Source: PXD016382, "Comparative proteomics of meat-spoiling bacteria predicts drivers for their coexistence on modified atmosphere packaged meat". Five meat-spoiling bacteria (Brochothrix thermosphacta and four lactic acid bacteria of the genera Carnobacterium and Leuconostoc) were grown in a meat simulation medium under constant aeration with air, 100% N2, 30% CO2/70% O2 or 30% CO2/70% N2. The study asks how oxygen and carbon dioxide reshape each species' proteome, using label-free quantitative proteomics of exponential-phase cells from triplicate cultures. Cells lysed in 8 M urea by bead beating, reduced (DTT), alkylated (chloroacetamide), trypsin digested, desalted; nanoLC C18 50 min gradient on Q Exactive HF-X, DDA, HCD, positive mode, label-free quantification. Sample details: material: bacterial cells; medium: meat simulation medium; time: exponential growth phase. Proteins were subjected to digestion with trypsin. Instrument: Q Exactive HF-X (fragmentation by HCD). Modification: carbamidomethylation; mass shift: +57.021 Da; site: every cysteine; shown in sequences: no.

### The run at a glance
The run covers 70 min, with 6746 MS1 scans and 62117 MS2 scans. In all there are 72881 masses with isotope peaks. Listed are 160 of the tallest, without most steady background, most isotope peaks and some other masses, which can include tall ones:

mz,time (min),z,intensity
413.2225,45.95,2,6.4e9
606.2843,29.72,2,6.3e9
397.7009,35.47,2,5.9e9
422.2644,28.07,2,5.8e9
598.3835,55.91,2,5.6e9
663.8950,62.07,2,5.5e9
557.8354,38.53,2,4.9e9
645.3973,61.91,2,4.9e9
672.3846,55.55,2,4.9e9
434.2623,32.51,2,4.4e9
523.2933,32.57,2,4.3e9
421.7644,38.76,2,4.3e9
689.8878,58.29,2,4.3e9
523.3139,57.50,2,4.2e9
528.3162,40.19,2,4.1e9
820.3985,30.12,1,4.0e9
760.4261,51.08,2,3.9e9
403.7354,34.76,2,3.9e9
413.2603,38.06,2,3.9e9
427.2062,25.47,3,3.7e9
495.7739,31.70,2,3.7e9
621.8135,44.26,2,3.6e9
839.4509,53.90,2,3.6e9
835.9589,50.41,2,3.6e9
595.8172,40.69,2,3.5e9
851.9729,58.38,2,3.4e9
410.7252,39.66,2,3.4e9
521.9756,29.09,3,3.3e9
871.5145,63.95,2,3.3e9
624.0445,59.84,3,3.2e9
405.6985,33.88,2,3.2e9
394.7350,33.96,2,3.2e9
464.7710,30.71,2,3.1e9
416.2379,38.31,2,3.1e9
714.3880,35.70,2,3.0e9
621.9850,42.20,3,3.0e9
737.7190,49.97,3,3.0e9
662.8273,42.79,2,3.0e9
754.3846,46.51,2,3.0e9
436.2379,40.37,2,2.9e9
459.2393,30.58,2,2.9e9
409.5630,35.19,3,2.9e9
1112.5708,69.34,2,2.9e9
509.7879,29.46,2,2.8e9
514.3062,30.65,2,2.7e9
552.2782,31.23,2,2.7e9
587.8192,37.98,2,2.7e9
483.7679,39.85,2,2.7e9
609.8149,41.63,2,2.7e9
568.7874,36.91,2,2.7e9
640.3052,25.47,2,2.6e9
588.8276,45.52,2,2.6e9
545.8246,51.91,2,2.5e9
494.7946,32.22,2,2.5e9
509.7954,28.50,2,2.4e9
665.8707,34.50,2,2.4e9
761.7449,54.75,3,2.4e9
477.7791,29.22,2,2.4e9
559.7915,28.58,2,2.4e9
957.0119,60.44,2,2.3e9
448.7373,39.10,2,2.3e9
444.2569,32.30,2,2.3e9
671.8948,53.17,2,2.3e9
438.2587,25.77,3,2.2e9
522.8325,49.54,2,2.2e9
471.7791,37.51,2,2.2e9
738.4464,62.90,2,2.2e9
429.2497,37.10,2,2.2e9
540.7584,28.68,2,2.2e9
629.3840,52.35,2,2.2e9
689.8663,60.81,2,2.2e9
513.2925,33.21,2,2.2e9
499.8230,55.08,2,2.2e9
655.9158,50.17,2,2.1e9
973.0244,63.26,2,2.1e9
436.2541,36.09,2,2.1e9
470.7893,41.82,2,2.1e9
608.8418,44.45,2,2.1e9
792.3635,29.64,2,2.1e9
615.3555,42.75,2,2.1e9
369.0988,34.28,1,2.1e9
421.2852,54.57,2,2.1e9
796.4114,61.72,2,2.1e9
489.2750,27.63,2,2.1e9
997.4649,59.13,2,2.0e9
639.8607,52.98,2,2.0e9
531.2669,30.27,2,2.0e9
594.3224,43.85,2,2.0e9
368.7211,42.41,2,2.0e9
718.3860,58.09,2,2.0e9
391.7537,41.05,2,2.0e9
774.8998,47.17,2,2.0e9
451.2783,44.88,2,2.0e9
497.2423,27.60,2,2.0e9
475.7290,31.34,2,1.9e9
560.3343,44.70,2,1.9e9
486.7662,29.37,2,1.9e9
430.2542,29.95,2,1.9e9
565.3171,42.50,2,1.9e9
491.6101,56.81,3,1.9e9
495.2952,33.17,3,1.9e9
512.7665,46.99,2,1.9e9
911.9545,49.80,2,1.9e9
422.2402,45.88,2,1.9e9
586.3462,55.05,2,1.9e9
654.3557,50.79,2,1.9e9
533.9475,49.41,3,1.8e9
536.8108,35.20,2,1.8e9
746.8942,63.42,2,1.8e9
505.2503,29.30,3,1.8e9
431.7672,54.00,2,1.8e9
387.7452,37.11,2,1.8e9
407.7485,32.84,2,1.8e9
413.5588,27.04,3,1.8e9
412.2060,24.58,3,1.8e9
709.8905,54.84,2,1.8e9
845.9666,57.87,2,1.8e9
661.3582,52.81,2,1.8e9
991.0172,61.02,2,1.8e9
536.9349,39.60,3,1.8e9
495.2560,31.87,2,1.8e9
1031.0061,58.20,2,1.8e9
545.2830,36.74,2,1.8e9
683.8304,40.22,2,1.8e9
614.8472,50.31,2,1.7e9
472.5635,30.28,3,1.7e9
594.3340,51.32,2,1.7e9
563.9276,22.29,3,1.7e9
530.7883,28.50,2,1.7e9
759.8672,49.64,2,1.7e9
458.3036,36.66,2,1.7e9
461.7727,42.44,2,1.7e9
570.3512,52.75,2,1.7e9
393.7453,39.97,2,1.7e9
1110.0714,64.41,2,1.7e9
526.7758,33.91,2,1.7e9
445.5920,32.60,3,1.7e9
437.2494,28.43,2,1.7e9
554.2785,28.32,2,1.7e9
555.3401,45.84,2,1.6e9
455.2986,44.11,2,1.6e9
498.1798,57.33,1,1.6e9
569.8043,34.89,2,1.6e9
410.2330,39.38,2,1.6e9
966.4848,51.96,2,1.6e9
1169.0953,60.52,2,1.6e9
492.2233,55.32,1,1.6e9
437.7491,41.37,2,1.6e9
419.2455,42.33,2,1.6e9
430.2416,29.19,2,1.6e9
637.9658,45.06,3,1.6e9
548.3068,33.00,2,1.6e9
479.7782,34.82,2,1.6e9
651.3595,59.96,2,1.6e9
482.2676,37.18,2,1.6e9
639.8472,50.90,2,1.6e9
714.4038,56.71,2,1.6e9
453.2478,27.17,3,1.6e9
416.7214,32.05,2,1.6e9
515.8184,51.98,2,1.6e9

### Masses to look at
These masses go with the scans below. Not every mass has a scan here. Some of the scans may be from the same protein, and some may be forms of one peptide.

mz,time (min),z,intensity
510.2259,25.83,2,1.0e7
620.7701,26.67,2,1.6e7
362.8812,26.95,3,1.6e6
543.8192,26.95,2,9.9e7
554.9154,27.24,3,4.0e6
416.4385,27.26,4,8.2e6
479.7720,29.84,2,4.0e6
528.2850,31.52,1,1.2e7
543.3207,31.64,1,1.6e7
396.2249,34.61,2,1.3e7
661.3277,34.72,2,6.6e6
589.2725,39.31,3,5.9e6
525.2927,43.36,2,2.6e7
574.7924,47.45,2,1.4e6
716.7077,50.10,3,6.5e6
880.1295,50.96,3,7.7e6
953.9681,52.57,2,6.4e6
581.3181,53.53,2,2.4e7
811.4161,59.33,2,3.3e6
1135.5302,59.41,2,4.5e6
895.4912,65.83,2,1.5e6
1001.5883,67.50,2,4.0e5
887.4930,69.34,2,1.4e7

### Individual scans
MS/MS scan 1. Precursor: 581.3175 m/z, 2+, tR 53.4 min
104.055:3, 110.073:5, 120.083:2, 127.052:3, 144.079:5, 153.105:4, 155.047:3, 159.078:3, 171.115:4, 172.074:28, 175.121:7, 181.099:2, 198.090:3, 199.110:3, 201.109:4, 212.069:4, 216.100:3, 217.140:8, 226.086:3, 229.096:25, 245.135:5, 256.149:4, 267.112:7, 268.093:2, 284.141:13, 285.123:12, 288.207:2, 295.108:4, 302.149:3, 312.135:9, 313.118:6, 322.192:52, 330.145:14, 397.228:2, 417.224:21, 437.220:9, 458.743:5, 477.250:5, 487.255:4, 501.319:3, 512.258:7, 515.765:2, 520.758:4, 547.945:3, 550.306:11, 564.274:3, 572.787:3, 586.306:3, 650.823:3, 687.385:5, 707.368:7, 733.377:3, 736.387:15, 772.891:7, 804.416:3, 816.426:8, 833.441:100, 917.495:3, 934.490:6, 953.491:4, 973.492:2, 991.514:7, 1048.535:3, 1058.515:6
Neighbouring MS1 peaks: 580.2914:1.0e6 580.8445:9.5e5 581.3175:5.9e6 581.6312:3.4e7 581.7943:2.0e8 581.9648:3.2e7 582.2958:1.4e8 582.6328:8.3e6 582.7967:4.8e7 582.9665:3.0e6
Labelled peaks: 175.12 y1 +R, 288.21 y2 +L, 733.38 y6, 804.42 y7 +A, 917.50 y8 +L, 245.14 b2 +ML, 217.14 a2, 104.06 immonium M
Sequences that fit:
1. MLLAMAQDLR - 0.90
Probably co-isolated: NGGTPWLDFR (2+, m/z 581.79): 172.07 b2, 229.10 b3, 322.19 y2, 330.15 b4, 437.22 y3, 550.31 y4, 736.39 y5, 833.44 y6, 934.49 y7, 991.51 y8, 1048.54 y9

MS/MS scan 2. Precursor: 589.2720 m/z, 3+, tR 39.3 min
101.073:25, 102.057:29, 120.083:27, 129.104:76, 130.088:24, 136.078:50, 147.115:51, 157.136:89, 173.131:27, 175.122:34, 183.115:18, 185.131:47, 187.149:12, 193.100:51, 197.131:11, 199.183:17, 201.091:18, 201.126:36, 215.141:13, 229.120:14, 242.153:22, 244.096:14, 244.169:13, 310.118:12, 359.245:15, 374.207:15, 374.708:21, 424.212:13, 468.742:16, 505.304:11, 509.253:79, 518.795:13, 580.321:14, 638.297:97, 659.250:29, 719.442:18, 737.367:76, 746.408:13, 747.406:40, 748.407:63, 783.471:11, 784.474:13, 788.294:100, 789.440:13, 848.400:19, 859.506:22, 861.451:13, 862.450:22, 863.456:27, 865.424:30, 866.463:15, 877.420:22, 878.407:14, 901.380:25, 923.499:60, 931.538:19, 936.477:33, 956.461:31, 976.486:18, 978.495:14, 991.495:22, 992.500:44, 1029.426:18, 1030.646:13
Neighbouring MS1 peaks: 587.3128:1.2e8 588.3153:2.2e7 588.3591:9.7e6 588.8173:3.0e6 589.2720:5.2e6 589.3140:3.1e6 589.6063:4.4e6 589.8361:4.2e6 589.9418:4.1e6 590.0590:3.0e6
Labelled peaks: 175.12 y1 +R, 509.25 y4 +GYN, 638.30 y5 +E, 737.37 y6 +V, 865.42 y7 +Q, 310.12 b3 +GHD, 659.25 b6 +YDA, 788.29 b7 +E, 901.38 b8 +L, 848.40 y7-NH3, 424.21 y7-H2O++, 101.07 immonium Q, 102.06 immonium E, 136.08 immonium Y
Sequences that fit:
1. GHDYDAELQVEGYNR - 0.99

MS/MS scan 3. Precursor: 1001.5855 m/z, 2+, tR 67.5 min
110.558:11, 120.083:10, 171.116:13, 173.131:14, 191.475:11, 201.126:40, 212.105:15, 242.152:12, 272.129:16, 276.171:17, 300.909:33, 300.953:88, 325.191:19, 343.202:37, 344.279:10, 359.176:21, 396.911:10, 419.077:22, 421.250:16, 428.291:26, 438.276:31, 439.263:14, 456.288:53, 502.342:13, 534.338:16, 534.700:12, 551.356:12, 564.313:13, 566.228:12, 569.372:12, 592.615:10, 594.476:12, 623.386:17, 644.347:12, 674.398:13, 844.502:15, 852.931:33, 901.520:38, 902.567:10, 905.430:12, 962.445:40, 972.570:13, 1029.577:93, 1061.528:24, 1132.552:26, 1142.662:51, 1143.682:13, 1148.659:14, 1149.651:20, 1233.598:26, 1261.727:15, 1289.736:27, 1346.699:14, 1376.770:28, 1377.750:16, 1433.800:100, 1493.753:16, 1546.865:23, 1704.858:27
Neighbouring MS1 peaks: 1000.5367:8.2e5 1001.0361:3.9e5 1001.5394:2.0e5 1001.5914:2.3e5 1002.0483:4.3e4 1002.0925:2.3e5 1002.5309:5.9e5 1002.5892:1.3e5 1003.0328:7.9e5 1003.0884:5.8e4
Labelled peaks: 276.17 y2 +TR, 502.34 y4 +II, 674.40 y6 +GD, 844.50 y8 +GL, 901.52 y9 +G, 972.57 y10 +A, 1029.58 y11 +G, 1142.66 y12 +I, 1289.74 y13 +F, 1376.77 y14 +S, 1433.80 y15 +G, 1546.87 y16 +I, 171.12 b2 +IG, 456.29 b5 +ITA, 569.37 b6 +I, 438.28 b5-H2O, 551.36 b6-H2O, 428.29 a5, 242.15 int. AIG, 343.20 int. GITA, 120.08 immonium F
Sequences that fit:
1. IGITAIGSFIGAGGLGDIITR - 0.99

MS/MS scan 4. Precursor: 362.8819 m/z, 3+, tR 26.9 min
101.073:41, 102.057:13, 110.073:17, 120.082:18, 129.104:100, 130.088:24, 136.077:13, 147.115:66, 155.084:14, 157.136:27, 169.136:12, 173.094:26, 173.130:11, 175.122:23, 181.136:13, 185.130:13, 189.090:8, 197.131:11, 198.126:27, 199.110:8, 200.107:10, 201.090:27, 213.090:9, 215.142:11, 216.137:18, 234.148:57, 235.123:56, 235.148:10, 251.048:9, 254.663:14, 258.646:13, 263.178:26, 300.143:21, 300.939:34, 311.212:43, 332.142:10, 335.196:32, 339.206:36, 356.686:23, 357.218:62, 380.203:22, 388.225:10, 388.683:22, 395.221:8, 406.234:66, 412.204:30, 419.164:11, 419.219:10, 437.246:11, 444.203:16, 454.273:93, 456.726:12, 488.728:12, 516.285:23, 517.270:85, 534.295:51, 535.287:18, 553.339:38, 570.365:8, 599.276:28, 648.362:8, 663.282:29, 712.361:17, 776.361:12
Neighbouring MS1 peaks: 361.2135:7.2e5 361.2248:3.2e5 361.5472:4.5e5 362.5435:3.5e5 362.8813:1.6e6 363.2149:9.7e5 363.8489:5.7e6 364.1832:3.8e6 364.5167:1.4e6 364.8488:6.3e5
Labelled peaks: 147.12 y1 +K, 234.15 y2 +S, 335.20 y3 +T, 406.23 y4 +A, 534.30 y5 +Q, 357.22 b3 +KLD, 454.27 b4 +P, 553.34 b5 +V, 129.10 y1-H2O, 130.09 y1-NH3, 216.14 y2-H2O, 388.23 y4-H2O, 516.29 y5-H2O, 517.27 y5-NH3, 258.65 y5-H2O++, 339.21 b3-H2O, 437.25 b4-NH3, 155.08 int. AT-H2O, 169.14 int. PV-CO, 173.09 int. AT, 189.09 int. TS, 197.13 int. PV, 200.11 int. QA, 213.09 int. DP, 101.07 immonium Q
Sequences that fit:
1. KLDPVQATSK - 0.99

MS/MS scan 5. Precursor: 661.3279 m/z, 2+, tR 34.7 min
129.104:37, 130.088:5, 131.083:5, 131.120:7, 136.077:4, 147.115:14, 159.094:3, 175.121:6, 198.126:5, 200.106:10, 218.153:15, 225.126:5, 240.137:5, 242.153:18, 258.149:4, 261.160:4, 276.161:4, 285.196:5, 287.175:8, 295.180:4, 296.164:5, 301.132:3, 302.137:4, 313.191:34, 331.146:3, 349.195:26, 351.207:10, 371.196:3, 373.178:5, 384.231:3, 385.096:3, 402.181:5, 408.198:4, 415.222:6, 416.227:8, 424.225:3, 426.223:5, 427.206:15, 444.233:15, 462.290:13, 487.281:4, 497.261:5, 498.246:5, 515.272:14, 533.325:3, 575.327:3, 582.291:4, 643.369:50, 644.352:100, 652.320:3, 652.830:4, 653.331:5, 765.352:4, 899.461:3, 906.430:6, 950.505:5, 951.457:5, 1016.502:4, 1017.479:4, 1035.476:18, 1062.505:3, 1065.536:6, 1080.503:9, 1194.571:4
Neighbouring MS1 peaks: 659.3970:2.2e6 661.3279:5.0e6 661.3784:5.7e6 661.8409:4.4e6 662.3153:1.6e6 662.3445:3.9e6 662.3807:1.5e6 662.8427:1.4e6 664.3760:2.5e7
Labelled peaks: 147.12 y1 +K, 408.20 y3 +NM[Oxidation], 765.35 y6 +DEL, 951.46 y8 +SV, 1080.50 y9 +E, 242.15 b2 +IQ, 371.20 b3 +E, 129.10 y1-H2O, 130.09 y1-NH3, 1016.50 y9-CH4SO, 225.13 b2-NH3, 652.32 p-H2O++
Sequences that fit:
1. IQESVDELNM[Oxidation]K - 0.90

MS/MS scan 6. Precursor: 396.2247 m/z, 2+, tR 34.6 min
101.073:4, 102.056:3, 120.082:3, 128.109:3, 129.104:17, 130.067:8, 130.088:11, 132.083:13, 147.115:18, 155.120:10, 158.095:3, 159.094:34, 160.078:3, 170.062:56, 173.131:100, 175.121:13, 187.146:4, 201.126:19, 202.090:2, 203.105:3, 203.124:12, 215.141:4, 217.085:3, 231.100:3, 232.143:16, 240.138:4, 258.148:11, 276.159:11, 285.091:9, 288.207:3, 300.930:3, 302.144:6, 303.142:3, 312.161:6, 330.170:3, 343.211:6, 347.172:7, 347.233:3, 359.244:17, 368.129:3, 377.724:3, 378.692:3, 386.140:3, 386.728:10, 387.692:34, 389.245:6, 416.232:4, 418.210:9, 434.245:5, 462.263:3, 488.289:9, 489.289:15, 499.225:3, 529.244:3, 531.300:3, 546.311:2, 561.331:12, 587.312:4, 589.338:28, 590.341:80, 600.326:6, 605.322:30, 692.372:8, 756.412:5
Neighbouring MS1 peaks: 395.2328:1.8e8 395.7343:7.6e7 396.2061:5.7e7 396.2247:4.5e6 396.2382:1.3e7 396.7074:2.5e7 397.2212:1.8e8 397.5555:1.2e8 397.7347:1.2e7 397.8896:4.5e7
Labelled peaks: 147.12 y1 +K, 347.23 y3 +SI, 462.26 y4 +D, 561.33 y5 +V, 692.37 y6 +M, 129.10 y1-H2O, 130.09 y1-NH3, 203.12 a2
Sequences that fit:
1. VMVDSIK - 0.90

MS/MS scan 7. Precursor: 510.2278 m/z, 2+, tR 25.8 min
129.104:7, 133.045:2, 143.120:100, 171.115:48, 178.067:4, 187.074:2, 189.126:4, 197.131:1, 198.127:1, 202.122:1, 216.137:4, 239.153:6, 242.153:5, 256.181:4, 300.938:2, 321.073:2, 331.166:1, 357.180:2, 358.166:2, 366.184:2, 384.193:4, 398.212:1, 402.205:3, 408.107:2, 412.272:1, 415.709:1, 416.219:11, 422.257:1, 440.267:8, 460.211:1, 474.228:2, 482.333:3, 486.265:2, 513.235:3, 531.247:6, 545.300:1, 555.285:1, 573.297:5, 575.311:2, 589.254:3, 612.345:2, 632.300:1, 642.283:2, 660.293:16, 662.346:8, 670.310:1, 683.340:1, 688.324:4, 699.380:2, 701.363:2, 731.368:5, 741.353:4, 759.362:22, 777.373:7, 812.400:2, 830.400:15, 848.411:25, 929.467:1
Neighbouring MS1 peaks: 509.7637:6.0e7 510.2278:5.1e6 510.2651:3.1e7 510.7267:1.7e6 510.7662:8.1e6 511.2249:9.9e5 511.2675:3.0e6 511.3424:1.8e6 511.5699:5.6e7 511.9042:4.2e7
Labelled peaks: 416.22 y4, 612.35 y6 +PV, 699.38 y7 +S, 321.07 b2 +CC, 408.11 b3 +S, 129.10 y1-H2O, 398.21 y4-H2O, 133.05 a1
Sequences that fit:
1. CCSPVPGDK - 0.90
Probably co-isolated: AVADSKEEVA (2+, m/z 509.76): 171.12 b2, 189.13 y2, 242.15 b3, 357.18 b4, 575.31 y5, 662.35 y6, 777.37 y7, 830.40 b8, 848.41 y8, 929.47 b9

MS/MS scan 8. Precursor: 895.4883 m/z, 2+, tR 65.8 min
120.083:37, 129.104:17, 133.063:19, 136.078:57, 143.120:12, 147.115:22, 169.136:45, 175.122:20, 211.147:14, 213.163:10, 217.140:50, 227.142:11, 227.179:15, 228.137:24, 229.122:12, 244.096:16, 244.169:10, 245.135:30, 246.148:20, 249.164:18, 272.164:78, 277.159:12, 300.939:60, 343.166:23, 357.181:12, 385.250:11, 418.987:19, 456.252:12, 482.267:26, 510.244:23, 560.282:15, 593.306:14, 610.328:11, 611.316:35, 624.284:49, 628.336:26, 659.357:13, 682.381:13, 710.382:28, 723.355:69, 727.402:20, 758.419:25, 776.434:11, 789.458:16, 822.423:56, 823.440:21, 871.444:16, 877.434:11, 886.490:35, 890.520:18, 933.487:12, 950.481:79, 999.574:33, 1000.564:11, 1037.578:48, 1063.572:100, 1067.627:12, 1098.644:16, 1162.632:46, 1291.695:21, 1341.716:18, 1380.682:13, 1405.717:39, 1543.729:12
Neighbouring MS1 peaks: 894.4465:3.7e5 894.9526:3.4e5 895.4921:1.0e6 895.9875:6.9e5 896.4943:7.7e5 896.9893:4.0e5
Labelled peaks: 175.12 y1 +R, 510.24 y4 +SM[Oxidation]T, 624.28 y5 +N, 723.36 y6 +V, 822.42 y7 +V, 950.48 y8 +Q, 1063.57 y9 +L, 1162.63 y10 +V, 1291.70 y11 +E, 1405.72 y12 +N, 272.16 b3 +TGL, 385.25 b4 +L, 628.34 b6 +NE, 727.40 b7 +V, 1067.63 b10 +LQV, 560.28 y5-CH4SO, 659.36 y6-CH4SO, 999.57 y9-CH4SO, 1098.64 y10-CH4SO, 482.27 b5-NH3, 610.33 b6-H2O, 611.32 b6-NH3, 710.38 b7-NH3, 244.17 a3, 886.49 p-H2O++, 213.16 int. VL, 227.18 int. LL, 228.14 int. LN, 229.12 int. EV, 244.10 int. NE, 343.17 int. NEV, 357.18 int. LNE, 456.25 int. LNEV
Sequences that fit:
1. TGLLNEVLQVVNSM[Oxidation]TR - 0.99

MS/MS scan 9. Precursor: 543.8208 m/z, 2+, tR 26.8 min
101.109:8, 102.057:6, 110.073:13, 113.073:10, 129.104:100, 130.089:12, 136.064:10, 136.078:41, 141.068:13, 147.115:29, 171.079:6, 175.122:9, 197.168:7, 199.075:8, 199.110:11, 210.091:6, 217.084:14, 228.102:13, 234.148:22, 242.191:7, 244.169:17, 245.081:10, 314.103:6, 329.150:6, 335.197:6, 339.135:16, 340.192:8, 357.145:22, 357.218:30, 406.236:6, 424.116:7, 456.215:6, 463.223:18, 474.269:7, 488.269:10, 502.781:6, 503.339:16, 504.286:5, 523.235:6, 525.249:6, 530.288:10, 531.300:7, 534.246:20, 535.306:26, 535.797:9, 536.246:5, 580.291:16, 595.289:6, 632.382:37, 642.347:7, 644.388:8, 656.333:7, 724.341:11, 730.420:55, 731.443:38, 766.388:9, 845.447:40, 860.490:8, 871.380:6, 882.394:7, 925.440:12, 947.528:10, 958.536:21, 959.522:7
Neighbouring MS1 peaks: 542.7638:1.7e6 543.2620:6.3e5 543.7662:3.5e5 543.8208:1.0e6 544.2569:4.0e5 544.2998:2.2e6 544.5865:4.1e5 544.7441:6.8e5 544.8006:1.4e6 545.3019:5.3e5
Same neutral mass as scan 4, at another charge and at about the same time. Recurring here: scan 4's b3, y1, y2, y3 and y4.
Labelled peaks: 147.12 y1 +K, 234.15 y2 +S, 335.20 y3 +T, 406.24 y4 +A, 730.42 y7 +PVQ, 845.45 y8 +D, 958.54 y9 +L, 242.19 b2 +KL, 357.22 b3 +D, 129.10 y1-H2O, 130.09 y1-NH3, 340.19 b3-NH3, 101.11 a1, 535.31 p-NH3++
Sequences that fit:
1. KLDPVQATSK - 0.99

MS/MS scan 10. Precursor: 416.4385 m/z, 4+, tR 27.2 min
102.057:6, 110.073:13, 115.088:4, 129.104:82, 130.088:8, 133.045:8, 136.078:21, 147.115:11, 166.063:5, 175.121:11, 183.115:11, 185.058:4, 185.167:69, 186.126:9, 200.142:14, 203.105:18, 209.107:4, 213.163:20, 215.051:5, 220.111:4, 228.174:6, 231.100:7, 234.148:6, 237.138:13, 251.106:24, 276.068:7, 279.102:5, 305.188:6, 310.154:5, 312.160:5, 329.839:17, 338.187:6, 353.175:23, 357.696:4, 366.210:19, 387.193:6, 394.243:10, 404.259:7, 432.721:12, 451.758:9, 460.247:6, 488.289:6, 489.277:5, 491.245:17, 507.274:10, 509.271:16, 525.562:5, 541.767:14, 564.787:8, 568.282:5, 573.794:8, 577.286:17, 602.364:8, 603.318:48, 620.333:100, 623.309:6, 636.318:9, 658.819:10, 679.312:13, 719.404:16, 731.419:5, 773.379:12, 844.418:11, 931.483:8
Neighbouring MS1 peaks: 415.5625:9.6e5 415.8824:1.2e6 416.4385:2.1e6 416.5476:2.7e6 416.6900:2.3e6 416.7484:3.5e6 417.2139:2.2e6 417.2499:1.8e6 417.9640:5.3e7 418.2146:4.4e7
Labelled peaks: 175.12 y1 +R, 507.27 y4 +GQF, 636.32 y5 +E, 773.38 y6 +H, 387.19 y6++, 844.42 y7 +A, 491.25 y8++ +H, 541.77 y9++ +T, 577.29 y10++ +A, 658.82 y11++ +Y, 310.15 y5-NH3++, 568.28 y10-H2O++, 102.06 immonium E, 110.07 immonium H, 133.05 immonium C(cam), 136.08 immonium Y
Sequences that fit:
1. ACDYATHAHEGQFR - 0.99

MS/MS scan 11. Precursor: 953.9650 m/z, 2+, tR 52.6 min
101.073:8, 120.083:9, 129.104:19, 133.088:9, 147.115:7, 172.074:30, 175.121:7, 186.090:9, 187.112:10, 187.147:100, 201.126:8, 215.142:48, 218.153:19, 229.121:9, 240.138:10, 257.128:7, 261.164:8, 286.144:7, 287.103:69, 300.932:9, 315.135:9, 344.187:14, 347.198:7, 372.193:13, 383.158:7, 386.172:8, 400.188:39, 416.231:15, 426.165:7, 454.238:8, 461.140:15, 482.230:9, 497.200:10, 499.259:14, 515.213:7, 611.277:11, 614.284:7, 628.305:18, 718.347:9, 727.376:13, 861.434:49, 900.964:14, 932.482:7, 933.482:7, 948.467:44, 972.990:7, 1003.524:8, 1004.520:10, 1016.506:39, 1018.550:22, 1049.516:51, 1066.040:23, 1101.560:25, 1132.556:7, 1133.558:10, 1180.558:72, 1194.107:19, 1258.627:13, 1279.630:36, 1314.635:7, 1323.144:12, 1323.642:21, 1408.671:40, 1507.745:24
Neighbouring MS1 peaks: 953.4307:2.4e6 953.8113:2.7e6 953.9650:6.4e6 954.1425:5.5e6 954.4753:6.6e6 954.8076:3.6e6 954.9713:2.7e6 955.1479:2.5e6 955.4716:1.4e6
Labelled peaks: 175.12 y1 +R, 416.23 y4 +GPS, 861.43 y8, 948.47 y9 +S, 1049.52 y10 +T, 1180.56 y11 +M, 1279.63 y12 +V, 1408.67 y13 +E, 1507.75 y14 +V, 172.07 b2 +NG, 287.10 b3 +D, 400.19 b4 +I, 499.26 b5 +V, 628.31 b6 +E, 727.38 b7 +V, 383.16 b4-NH3, 482.23 b5-NH3, 611.28 b6-NH3, 372.19 a4, 201.13 int. DI-CO, 229.12 int. DI, 286.14 int. GDI, 386.17 int. SPNS, 120.08 immonium F
Sequences that fit:
1. NGDIVEVMTSPNSFGPSR - 0.99

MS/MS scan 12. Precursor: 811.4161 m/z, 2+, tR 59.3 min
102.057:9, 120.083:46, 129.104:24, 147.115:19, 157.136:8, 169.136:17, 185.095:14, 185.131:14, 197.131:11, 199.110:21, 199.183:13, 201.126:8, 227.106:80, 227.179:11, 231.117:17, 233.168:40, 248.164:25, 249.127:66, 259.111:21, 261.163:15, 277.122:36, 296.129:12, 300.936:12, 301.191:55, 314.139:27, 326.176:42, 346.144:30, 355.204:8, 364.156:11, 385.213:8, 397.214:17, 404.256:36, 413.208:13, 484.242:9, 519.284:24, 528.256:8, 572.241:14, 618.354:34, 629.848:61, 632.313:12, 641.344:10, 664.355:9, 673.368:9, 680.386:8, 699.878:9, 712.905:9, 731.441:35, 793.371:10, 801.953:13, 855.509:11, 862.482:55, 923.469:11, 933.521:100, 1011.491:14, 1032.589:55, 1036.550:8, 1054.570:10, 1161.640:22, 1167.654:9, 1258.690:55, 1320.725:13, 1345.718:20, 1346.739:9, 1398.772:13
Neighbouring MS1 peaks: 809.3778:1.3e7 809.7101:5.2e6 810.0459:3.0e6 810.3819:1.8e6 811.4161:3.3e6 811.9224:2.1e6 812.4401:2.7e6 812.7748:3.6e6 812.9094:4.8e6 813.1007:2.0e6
Labelled peaks: 147.12 y1 +K, 248.16 y2 +T, 404.26 y4 +GV, 519.28 y5 +D, 618.35 y6 +V, 731.44 y7 +L, 862.48 y8 +M, 933.52 y9 +A, 1032.59 y10 +V, 1161.64 y11 +E, 1258.69 y12 +P, 629.85 y12++, 1345.72 y13 +S, 673.37 y13++, 277.12 b2 +EF, 364.16 b3 +S, 129.10 y1-H2O, 664.36 y13-H2O++, 259.11 b2-H2O, 346.14 b3-H2O, 572.24 b5-H2O, 102.06 a1, 249.13 a2, 185.10 int. SP, 199.11 int. PE-CO, 201.13 int. VT, 227.11 int. PE, 296.13 int. SPE-H2O, 314.14 int. SPE, 326.18 int. PEV, 385.21 int. LVDG, 397.21 int. PEVA, 413.21 int. SPEV, 528.26 int. PEVAM, 641.34 int. PEVAML, 120.08 immonium F
Sequences that fit:
1. EFSPEVAMLVDGVTK - 0.90

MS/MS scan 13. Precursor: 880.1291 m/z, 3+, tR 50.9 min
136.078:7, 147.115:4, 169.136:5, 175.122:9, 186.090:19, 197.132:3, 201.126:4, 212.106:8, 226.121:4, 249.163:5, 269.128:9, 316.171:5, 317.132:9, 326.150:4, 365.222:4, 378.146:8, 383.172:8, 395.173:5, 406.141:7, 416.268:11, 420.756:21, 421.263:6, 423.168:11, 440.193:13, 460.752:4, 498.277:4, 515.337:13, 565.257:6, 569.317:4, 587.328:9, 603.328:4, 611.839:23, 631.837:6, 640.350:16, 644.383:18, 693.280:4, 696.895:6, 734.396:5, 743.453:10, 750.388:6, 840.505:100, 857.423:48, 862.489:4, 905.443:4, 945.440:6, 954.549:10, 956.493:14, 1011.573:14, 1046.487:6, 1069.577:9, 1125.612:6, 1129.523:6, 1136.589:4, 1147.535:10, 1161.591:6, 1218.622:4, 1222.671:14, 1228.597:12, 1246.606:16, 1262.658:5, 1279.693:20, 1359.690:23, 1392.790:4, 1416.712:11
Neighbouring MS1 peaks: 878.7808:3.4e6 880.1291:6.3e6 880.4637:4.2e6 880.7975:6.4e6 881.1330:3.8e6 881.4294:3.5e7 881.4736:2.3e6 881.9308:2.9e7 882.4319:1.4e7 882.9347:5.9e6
Labelled peaks: 175.12 y1 +R, 416.27 y3 +QI, 515.34 y4 +V, 644.38 y5 +E, 743.45 y6 +V, 840.51 y7 +P, 420.76 y7++, 954.55 y8 +N, 1011.57 y9 +G, 1125.61 y10 +N, 1222.67 y11 +P, 611.84 y11++, 1279.69 y12 +G, 640.35 y12++, 1392.79 y13 +I, 696.90 y13++, 186.09 b2 +AN, 317.13 b3 +M, 945.44 b8, 1046.49 b9 +T, 1147.54 b10 +T, 1246.61 b11 +V, 1359.69 b12 +I, 1416.71 b13 +G, 603.33 y11-NH3++, 1262.66 y12-NH3, 631.84 y12-NH3++, 1129.52 b10-H2O, 1228.60 b11-H2O, 169.14 int. PV-CO, 197.13 int. PV, 201.13 int. SL, 212.11 int. PN, 269.13 int. GPN, 326.15 int. GPNG, 383.17 int. PNGN, 136.08 immonium Y
Sequences that fit:
1. ANMYQSLHTTVIGPNGNPVEVQIR - 0.99

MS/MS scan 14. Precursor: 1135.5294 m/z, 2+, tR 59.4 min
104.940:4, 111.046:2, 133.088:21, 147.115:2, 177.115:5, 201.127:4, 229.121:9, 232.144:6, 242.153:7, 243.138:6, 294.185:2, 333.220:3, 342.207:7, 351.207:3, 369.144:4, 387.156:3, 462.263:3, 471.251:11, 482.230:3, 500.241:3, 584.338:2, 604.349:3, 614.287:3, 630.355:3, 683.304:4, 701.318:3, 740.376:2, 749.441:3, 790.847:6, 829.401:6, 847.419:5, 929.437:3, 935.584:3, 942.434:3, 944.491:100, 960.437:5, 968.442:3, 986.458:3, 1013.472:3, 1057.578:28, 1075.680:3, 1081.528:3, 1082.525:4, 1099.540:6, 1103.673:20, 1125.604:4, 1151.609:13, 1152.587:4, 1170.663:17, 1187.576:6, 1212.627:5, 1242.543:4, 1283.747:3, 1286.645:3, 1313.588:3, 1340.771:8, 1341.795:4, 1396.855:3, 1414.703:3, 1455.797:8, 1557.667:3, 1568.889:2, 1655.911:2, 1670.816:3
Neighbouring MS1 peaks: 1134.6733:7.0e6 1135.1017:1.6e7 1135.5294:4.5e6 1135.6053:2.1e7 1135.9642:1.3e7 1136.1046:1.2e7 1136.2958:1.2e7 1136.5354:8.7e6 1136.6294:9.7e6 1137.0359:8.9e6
Labelled peaks: 147.12 y1 +K, 333.22 y3 +SV, 462.26 y4 +E, 740.38 y6 +FM, 942.43 y8 +SD, 1013.47 y9 +A, 1242.54 y11 +ND, 1313.59 y12 +A, 1557.67 y14 +DE, 229.12 b2 +DI, 342.21 b3 +I, 471.25 b4 +E, 584.34 b5 +L, 201.13 a2
Sequences that fit:
1. DIIELQDEANDASDFMESVK with an M+1 precursor - 0.90

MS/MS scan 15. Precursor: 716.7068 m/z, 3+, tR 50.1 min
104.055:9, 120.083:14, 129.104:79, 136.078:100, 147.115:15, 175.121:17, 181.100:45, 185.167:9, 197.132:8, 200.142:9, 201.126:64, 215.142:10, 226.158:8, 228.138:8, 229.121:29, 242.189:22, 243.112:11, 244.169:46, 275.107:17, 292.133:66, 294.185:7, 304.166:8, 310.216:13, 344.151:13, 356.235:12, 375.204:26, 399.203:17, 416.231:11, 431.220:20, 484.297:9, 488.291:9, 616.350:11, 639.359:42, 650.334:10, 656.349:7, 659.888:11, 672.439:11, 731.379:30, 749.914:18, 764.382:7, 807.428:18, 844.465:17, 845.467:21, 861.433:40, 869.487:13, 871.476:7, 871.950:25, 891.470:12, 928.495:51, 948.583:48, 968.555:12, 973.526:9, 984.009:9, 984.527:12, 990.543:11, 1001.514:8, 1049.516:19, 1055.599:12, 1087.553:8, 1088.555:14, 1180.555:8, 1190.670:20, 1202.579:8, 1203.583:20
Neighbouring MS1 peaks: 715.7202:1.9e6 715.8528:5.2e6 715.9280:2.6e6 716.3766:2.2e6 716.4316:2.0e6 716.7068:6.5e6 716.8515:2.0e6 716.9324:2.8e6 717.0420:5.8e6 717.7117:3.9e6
Relative to scan 11, the neutral mass is about 241.18 Da heavier. Recurring here: that scan's y1, y4, y8, y10 and y11. Shifted by that mass: that scan's b6 to 869.49 (b8 here), b7 to 968.56 (b9 here).
Labelled peaks: 175.12 y1 +R, 416.23 y4 +GPS, 650.33 y6 +SF, 764.38 y7 +N, 861.43 y8 +P, 431.22 y8++, 1049.52 y10 +TS, 1180.56 y11 +M, 242.19 b2 +LK, 356.24 b3 +N, 869.49 b8, 968.56 b9 +V, 399.20 y4-NH3, 104.06 immonium M, 120.08 immonium F
Sequences that fit:
1. LKNGDIVEVMTSPNSFGPSR - 0.99

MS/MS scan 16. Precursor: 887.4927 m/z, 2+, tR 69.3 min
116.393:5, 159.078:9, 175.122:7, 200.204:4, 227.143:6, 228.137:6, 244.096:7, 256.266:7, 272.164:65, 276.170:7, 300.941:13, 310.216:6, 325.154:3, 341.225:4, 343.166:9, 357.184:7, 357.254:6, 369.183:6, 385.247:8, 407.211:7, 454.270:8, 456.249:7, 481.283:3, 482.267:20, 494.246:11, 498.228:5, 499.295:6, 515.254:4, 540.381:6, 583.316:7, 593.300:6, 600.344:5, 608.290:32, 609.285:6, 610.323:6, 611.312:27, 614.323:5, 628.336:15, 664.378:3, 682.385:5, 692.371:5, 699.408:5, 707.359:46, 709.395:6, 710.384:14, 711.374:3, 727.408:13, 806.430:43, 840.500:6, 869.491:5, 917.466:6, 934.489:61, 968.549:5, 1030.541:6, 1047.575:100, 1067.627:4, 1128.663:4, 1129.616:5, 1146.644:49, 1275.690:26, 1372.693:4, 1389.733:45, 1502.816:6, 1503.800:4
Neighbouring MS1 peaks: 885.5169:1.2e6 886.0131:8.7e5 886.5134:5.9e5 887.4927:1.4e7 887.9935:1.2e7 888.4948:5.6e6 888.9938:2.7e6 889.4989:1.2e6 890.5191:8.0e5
Compared with scan 8, the neutral mass is about 15.99 Da lighter. Shared peaks include scan 8's b3, b4, b6, b7, b10 and y1. Shifted by that mass: scan 8's y4 to 494.25, y5 to 608.29, y6 to 707.36, y7 to 806.43, y8 to 934.49.
Labelled peaks: 175.12 y1 +R, 276.17 y2 +T, 407.21 y3 +M, 494.25 y4 +S, 608.29 y5 +N, 707.36 y6 +V, 806.43 y7 +V, 934.49 y8 +Q, 1047.58 y9 +L, 1146.64 y10 +V, 1275.69 y11 +E, 1389.73 y12 +N, 1502.82 y13 +L, 159.08 b2 +TG, 272.16 b3 +L, 385.25 b4 +L, 499.30 b5 +N, 628.34 b6 +E, 727.41 b7 +V, 840.50 b8 +L, 968.55 b9 +Q, 1067.63 b10 +V, 917.47 y8-NH3, 1030.54 y9-NH3, 1129.62 y10-NH3, 481.28 b5-H2O, 482.27 b5-NH3, 610.32 b6-H2O, 611.31 b6-NH3, 709.40 b7-H2O, 710.38 b7-NH3, 357.25 a4, 600.34 a6, 699.41 a7, 228.14 int. LN, 244.10 int. NE, 325.15 int. NEV-H2O, 341.23 int. LLN, 343.17 int. NEV, 357.18 int. LNE, 456.25 int. LNEV
Sequences that fit:
1. TGLLNEVLQVVNSMTR - 0.99

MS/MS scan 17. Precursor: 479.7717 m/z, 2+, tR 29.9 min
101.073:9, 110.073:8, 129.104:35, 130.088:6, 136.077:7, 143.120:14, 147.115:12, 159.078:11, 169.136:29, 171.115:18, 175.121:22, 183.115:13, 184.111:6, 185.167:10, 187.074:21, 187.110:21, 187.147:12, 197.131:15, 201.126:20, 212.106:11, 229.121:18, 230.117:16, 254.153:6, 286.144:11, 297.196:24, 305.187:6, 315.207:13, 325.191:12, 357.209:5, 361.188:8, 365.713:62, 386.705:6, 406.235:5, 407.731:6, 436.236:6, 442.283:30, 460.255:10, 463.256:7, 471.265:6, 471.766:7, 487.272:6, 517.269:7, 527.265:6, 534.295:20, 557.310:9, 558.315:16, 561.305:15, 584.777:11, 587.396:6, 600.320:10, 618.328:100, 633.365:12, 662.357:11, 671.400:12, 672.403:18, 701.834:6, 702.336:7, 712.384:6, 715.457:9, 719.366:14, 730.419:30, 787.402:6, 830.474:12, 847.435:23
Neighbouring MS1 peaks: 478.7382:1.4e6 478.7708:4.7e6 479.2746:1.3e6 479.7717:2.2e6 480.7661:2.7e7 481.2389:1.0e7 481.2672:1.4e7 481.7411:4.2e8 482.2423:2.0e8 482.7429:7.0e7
Against scan 4, this peptide measures about 128.10 Da lighter. The peaks in common include that scan's y1, y4 and y5. Shifted by that mass: that scan's b3 to 229.12 (b2 here).
Labelled peaks: 147.12 y1 +K, 406.24 y4 +ATS, 534.30 y5 +Q, 633.37 y6 +V, 730.42 y7 +P, 365.71 y7++, 229.12 b2 +LD, 129.10 y1-H2O, 130.09 y1-NH3, 517.27 y5-NH3, 201.13 a2, 325.19 int. PVQ, 101.07 immonium Q
Sequences that fit:
1. LDPVQATSK - 0.99
Probably co-isolated: AGTIGTVADR (2+, m/z 480.77): 175.12 y1, 230.12 b3, 361.19 y3, 460.26 y4, 561.31 y5, 618.33 y6

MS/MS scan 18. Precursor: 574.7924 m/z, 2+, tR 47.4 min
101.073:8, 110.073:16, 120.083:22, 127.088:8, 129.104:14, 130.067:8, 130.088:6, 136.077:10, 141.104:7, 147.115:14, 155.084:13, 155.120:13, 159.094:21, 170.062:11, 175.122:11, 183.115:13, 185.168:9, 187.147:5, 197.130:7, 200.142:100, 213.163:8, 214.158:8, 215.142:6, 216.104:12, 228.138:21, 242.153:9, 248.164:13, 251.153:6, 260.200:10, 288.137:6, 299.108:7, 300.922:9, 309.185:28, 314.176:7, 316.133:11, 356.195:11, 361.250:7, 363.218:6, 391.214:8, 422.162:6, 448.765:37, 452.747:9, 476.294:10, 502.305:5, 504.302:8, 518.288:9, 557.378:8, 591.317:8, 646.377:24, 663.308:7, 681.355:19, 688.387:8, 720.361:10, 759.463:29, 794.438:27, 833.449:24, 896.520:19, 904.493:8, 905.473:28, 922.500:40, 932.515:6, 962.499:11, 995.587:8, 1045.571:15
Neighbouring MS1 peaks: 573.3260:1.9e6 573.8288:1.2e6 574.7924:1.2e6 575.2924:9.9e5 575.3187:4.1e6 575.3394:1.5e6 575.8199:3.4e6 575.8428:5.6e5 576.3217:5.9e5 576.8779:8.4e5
Labelled peaks: 175.12 y1 +R, 591.32 y5, 720.36 y6 +E, 833.45 y7 +L, 962.50 y8 +E, 316.13 b2 +WE, 288.14 a2, 159.09 immonium W
Sequences that fit:
1. WELEDTSLR - 0.90
Probably co-isolated: NIQLYEEIK (2+, m/z 575.32): 147.12 y1, 228.14 b2, 260.20 y2, 356.20 b3, 518.29 y4, 681.36 y5, 794.44 y6, 922.50 y7

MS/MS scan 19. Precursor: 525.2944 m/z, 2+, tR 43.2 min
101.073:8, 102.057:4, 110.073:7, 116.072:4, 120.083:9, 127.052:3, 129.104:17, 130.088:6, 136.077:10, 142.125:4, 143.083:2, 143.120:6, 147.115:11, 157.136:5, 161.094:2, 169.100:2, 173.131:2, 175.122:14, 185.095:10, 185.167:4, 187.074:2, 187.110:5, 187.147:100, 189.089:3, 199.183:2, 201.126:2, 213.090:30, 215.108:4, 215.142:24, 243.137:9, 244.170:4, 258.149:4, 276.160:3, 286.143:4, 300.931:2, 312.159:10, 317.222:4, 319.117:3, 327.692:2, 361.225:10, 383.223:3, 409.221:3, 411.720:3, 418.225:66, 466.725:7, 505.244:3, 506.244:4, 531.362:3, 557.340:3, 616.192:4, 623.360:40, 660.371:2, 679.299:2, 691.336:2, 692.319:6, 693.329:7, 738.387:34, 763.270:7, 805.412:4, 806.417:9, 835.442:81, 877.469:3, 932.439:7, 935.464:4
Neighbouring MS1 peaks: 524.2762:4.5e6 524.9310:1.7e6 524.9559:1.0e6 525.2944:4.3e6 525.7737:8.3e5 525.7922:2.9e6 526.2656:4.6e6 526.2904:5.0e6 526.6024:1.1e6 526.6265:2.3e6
Labelled peaks: 175.12 y1 +R, 361.23 y3 +SV, 623.36 y5 +VY, 738.39 y6 +D, 835.44 y7 +P, 418.23 y7++, 215.14 b2 +TI, 409.22 y7-H2O++, 187.15 a2, 169.10 int. SV-H2O, 185.10 int. PD-CO, 187.11 int. SV, 213.09 int. PD, 215.11 int. DV, 312.16 int. PDV, 136.08 immonium Y
Sequences that fit:
1. TIPDVYSVR - 0.75

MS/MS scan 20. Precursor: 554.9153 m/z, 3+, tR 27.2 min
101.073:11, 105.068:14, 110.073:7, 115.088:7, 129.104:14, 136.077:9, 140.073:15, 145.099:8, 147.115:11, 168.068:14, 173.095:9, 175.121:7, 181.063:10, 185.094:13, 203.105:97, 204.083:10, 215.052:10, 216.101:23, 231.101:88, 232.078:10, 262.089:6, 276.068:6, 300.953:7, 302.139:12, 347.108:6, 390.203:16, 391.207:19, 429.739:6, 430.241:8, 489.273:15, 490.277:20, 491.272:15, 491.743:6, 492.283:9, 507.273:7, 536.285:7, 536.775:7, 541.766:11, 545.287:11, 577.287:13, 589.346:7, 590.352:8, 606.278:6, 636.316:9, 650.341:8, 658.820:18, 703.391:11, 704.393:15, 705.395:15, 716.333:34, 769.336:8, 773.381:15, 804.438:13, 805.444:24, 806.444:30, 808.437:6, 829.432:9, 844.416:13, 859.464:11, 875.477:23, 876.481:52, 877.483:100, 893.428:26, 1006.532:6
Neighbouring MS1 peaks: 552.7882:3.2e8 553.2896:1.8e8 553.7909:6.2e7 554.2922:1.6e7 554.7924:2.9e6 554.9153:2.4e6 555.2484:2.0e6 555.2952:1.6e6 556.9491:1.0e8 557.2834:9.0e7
The same neutral mass as scan 10, in a different charge state and at about the same time. The peaks in common include that scan's y1, y4, y5, y6, y7, y9++, y10++ and y11++.
Labelled peaks: 175.12 y1 +R, 507.27 y4 +GQF, 636.32 y5 +E, 773.38 y6 +H, 844.42 y7 +A, 541.77 y9++ +TH, 577.29 y10++ +A, 658.82 y11++ +Y, 716.33 y12++ +D, 232.08 b2 +AC, 347.11 b3 +D, 204.08 a2, 101.07 immonium Q, 110.07 immonium H, 136.08 immonium Y
Sequences that fit:
1. ACDYATHAHEGQFR - 0.99

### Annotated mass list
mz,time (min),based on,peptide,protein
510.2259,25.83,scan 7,CCSPVPGDK,GTP diphosphokinase (A0A2R8A0M7)
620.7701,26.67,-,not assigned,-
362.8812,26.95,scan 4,KLDPVQATSK,Amino acid ABC transporter permease (A0A2R8A0Q1)
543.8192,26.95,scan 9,KLDPVQATSK,Amino acid ABC transporter permease (A0A2R8A0Q1)
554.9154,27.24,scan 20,ACDYATHAHEGQFR,GTP diphosphokinase (A0A2R8A0M7)
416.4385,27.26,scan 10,ACDYATHAHEGQFR,GTP diphosphokinase (A0A2R8A0M7)
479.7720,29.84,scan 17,LDPVQATSK,Amino acid ABC transporter permease (A0A2R8A0Q1)
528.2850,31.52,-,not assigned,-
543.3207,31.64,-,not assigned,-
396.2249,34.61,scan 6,VMVDSIK,GTP diphosphokinase (A0A2R8A0M7)
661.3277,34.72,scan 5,IQESVDELNM[Oxidation]K,GTP diphosphokinase (A0A2R8A0M7)
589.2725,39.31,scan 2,GHDYDAELQVEGYNR,GTP diphosphokinase (A0A2R8A0M7)
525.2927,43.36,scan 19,TIPDVYSVR (uncertain),"GTP diphosphokinase (A0A2R8A0M7), if the peptide is right"
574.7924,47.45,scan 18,WELEDTSLR,GTP diphosphokinase (A0A2R8A0M7)
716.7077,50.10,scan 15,LKNGDIVEVMTSPNSFGPSR,GTP diphosphokinase (A0A2R8A0M7)
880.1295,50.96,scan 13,ANMYQSLHTTVIGPNGNPVEVQIR,GTP diphosphokinase (A0A2R8A0M7)
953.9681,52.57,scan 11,NGDIVEVMTSPNSFGPSR,GTP diphosphokinase (A0A2R8A0M7)
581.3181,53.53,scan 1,MLLAMAQDLR,GTP diphosphokinase (A0A2R8A0M7)
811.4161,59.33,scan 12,EFSPEVAMLVDGVTK,GTP diphosphokinase (A0A2R8A0M7)
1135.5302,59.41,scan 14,DIIELQDEANDASDFMESVK with an M+1 precursor,GTP diphosphokinase (A0A2R8A0M7)
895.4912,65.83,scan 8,TGLLNEVLQVVNSM[Oxidation]TR,GTP diphosphokinase (A0A2R8A0M7)
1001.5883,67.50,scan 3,IGITAIGSFIGAGGLGDIITR,Amino acid ABC transporter permease (A0A2R8A0Q1)
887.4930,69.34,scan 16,TGLLNEVLQVVNSMTR,GTP diphosphokinase (A0A2R8A0M7)

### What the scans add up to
- Scans 1, 2, 5, 6, 7, 8, 10, 11, 12, 13, 14, 15, 16, 18 and 20: 13 peptides of GTP diphosphokinase (CKN69_09615, A0A2R8A0M7). These scans cover residues 31-44, 93-107, 127-136, 185-193, 225-235, 270-276, 305-328, 368-387, 444-463, 605-613 and 656-686 of its 736 residues. Scan 19 may belong here too.
- Scans 3, 4, 9 and 17: 3 peptides of Amino acid ABC transporter permease (CKN69_10925, A0A2R8A0Q1). These scans cover residues 156-176 and 211-220 of its 221 residues.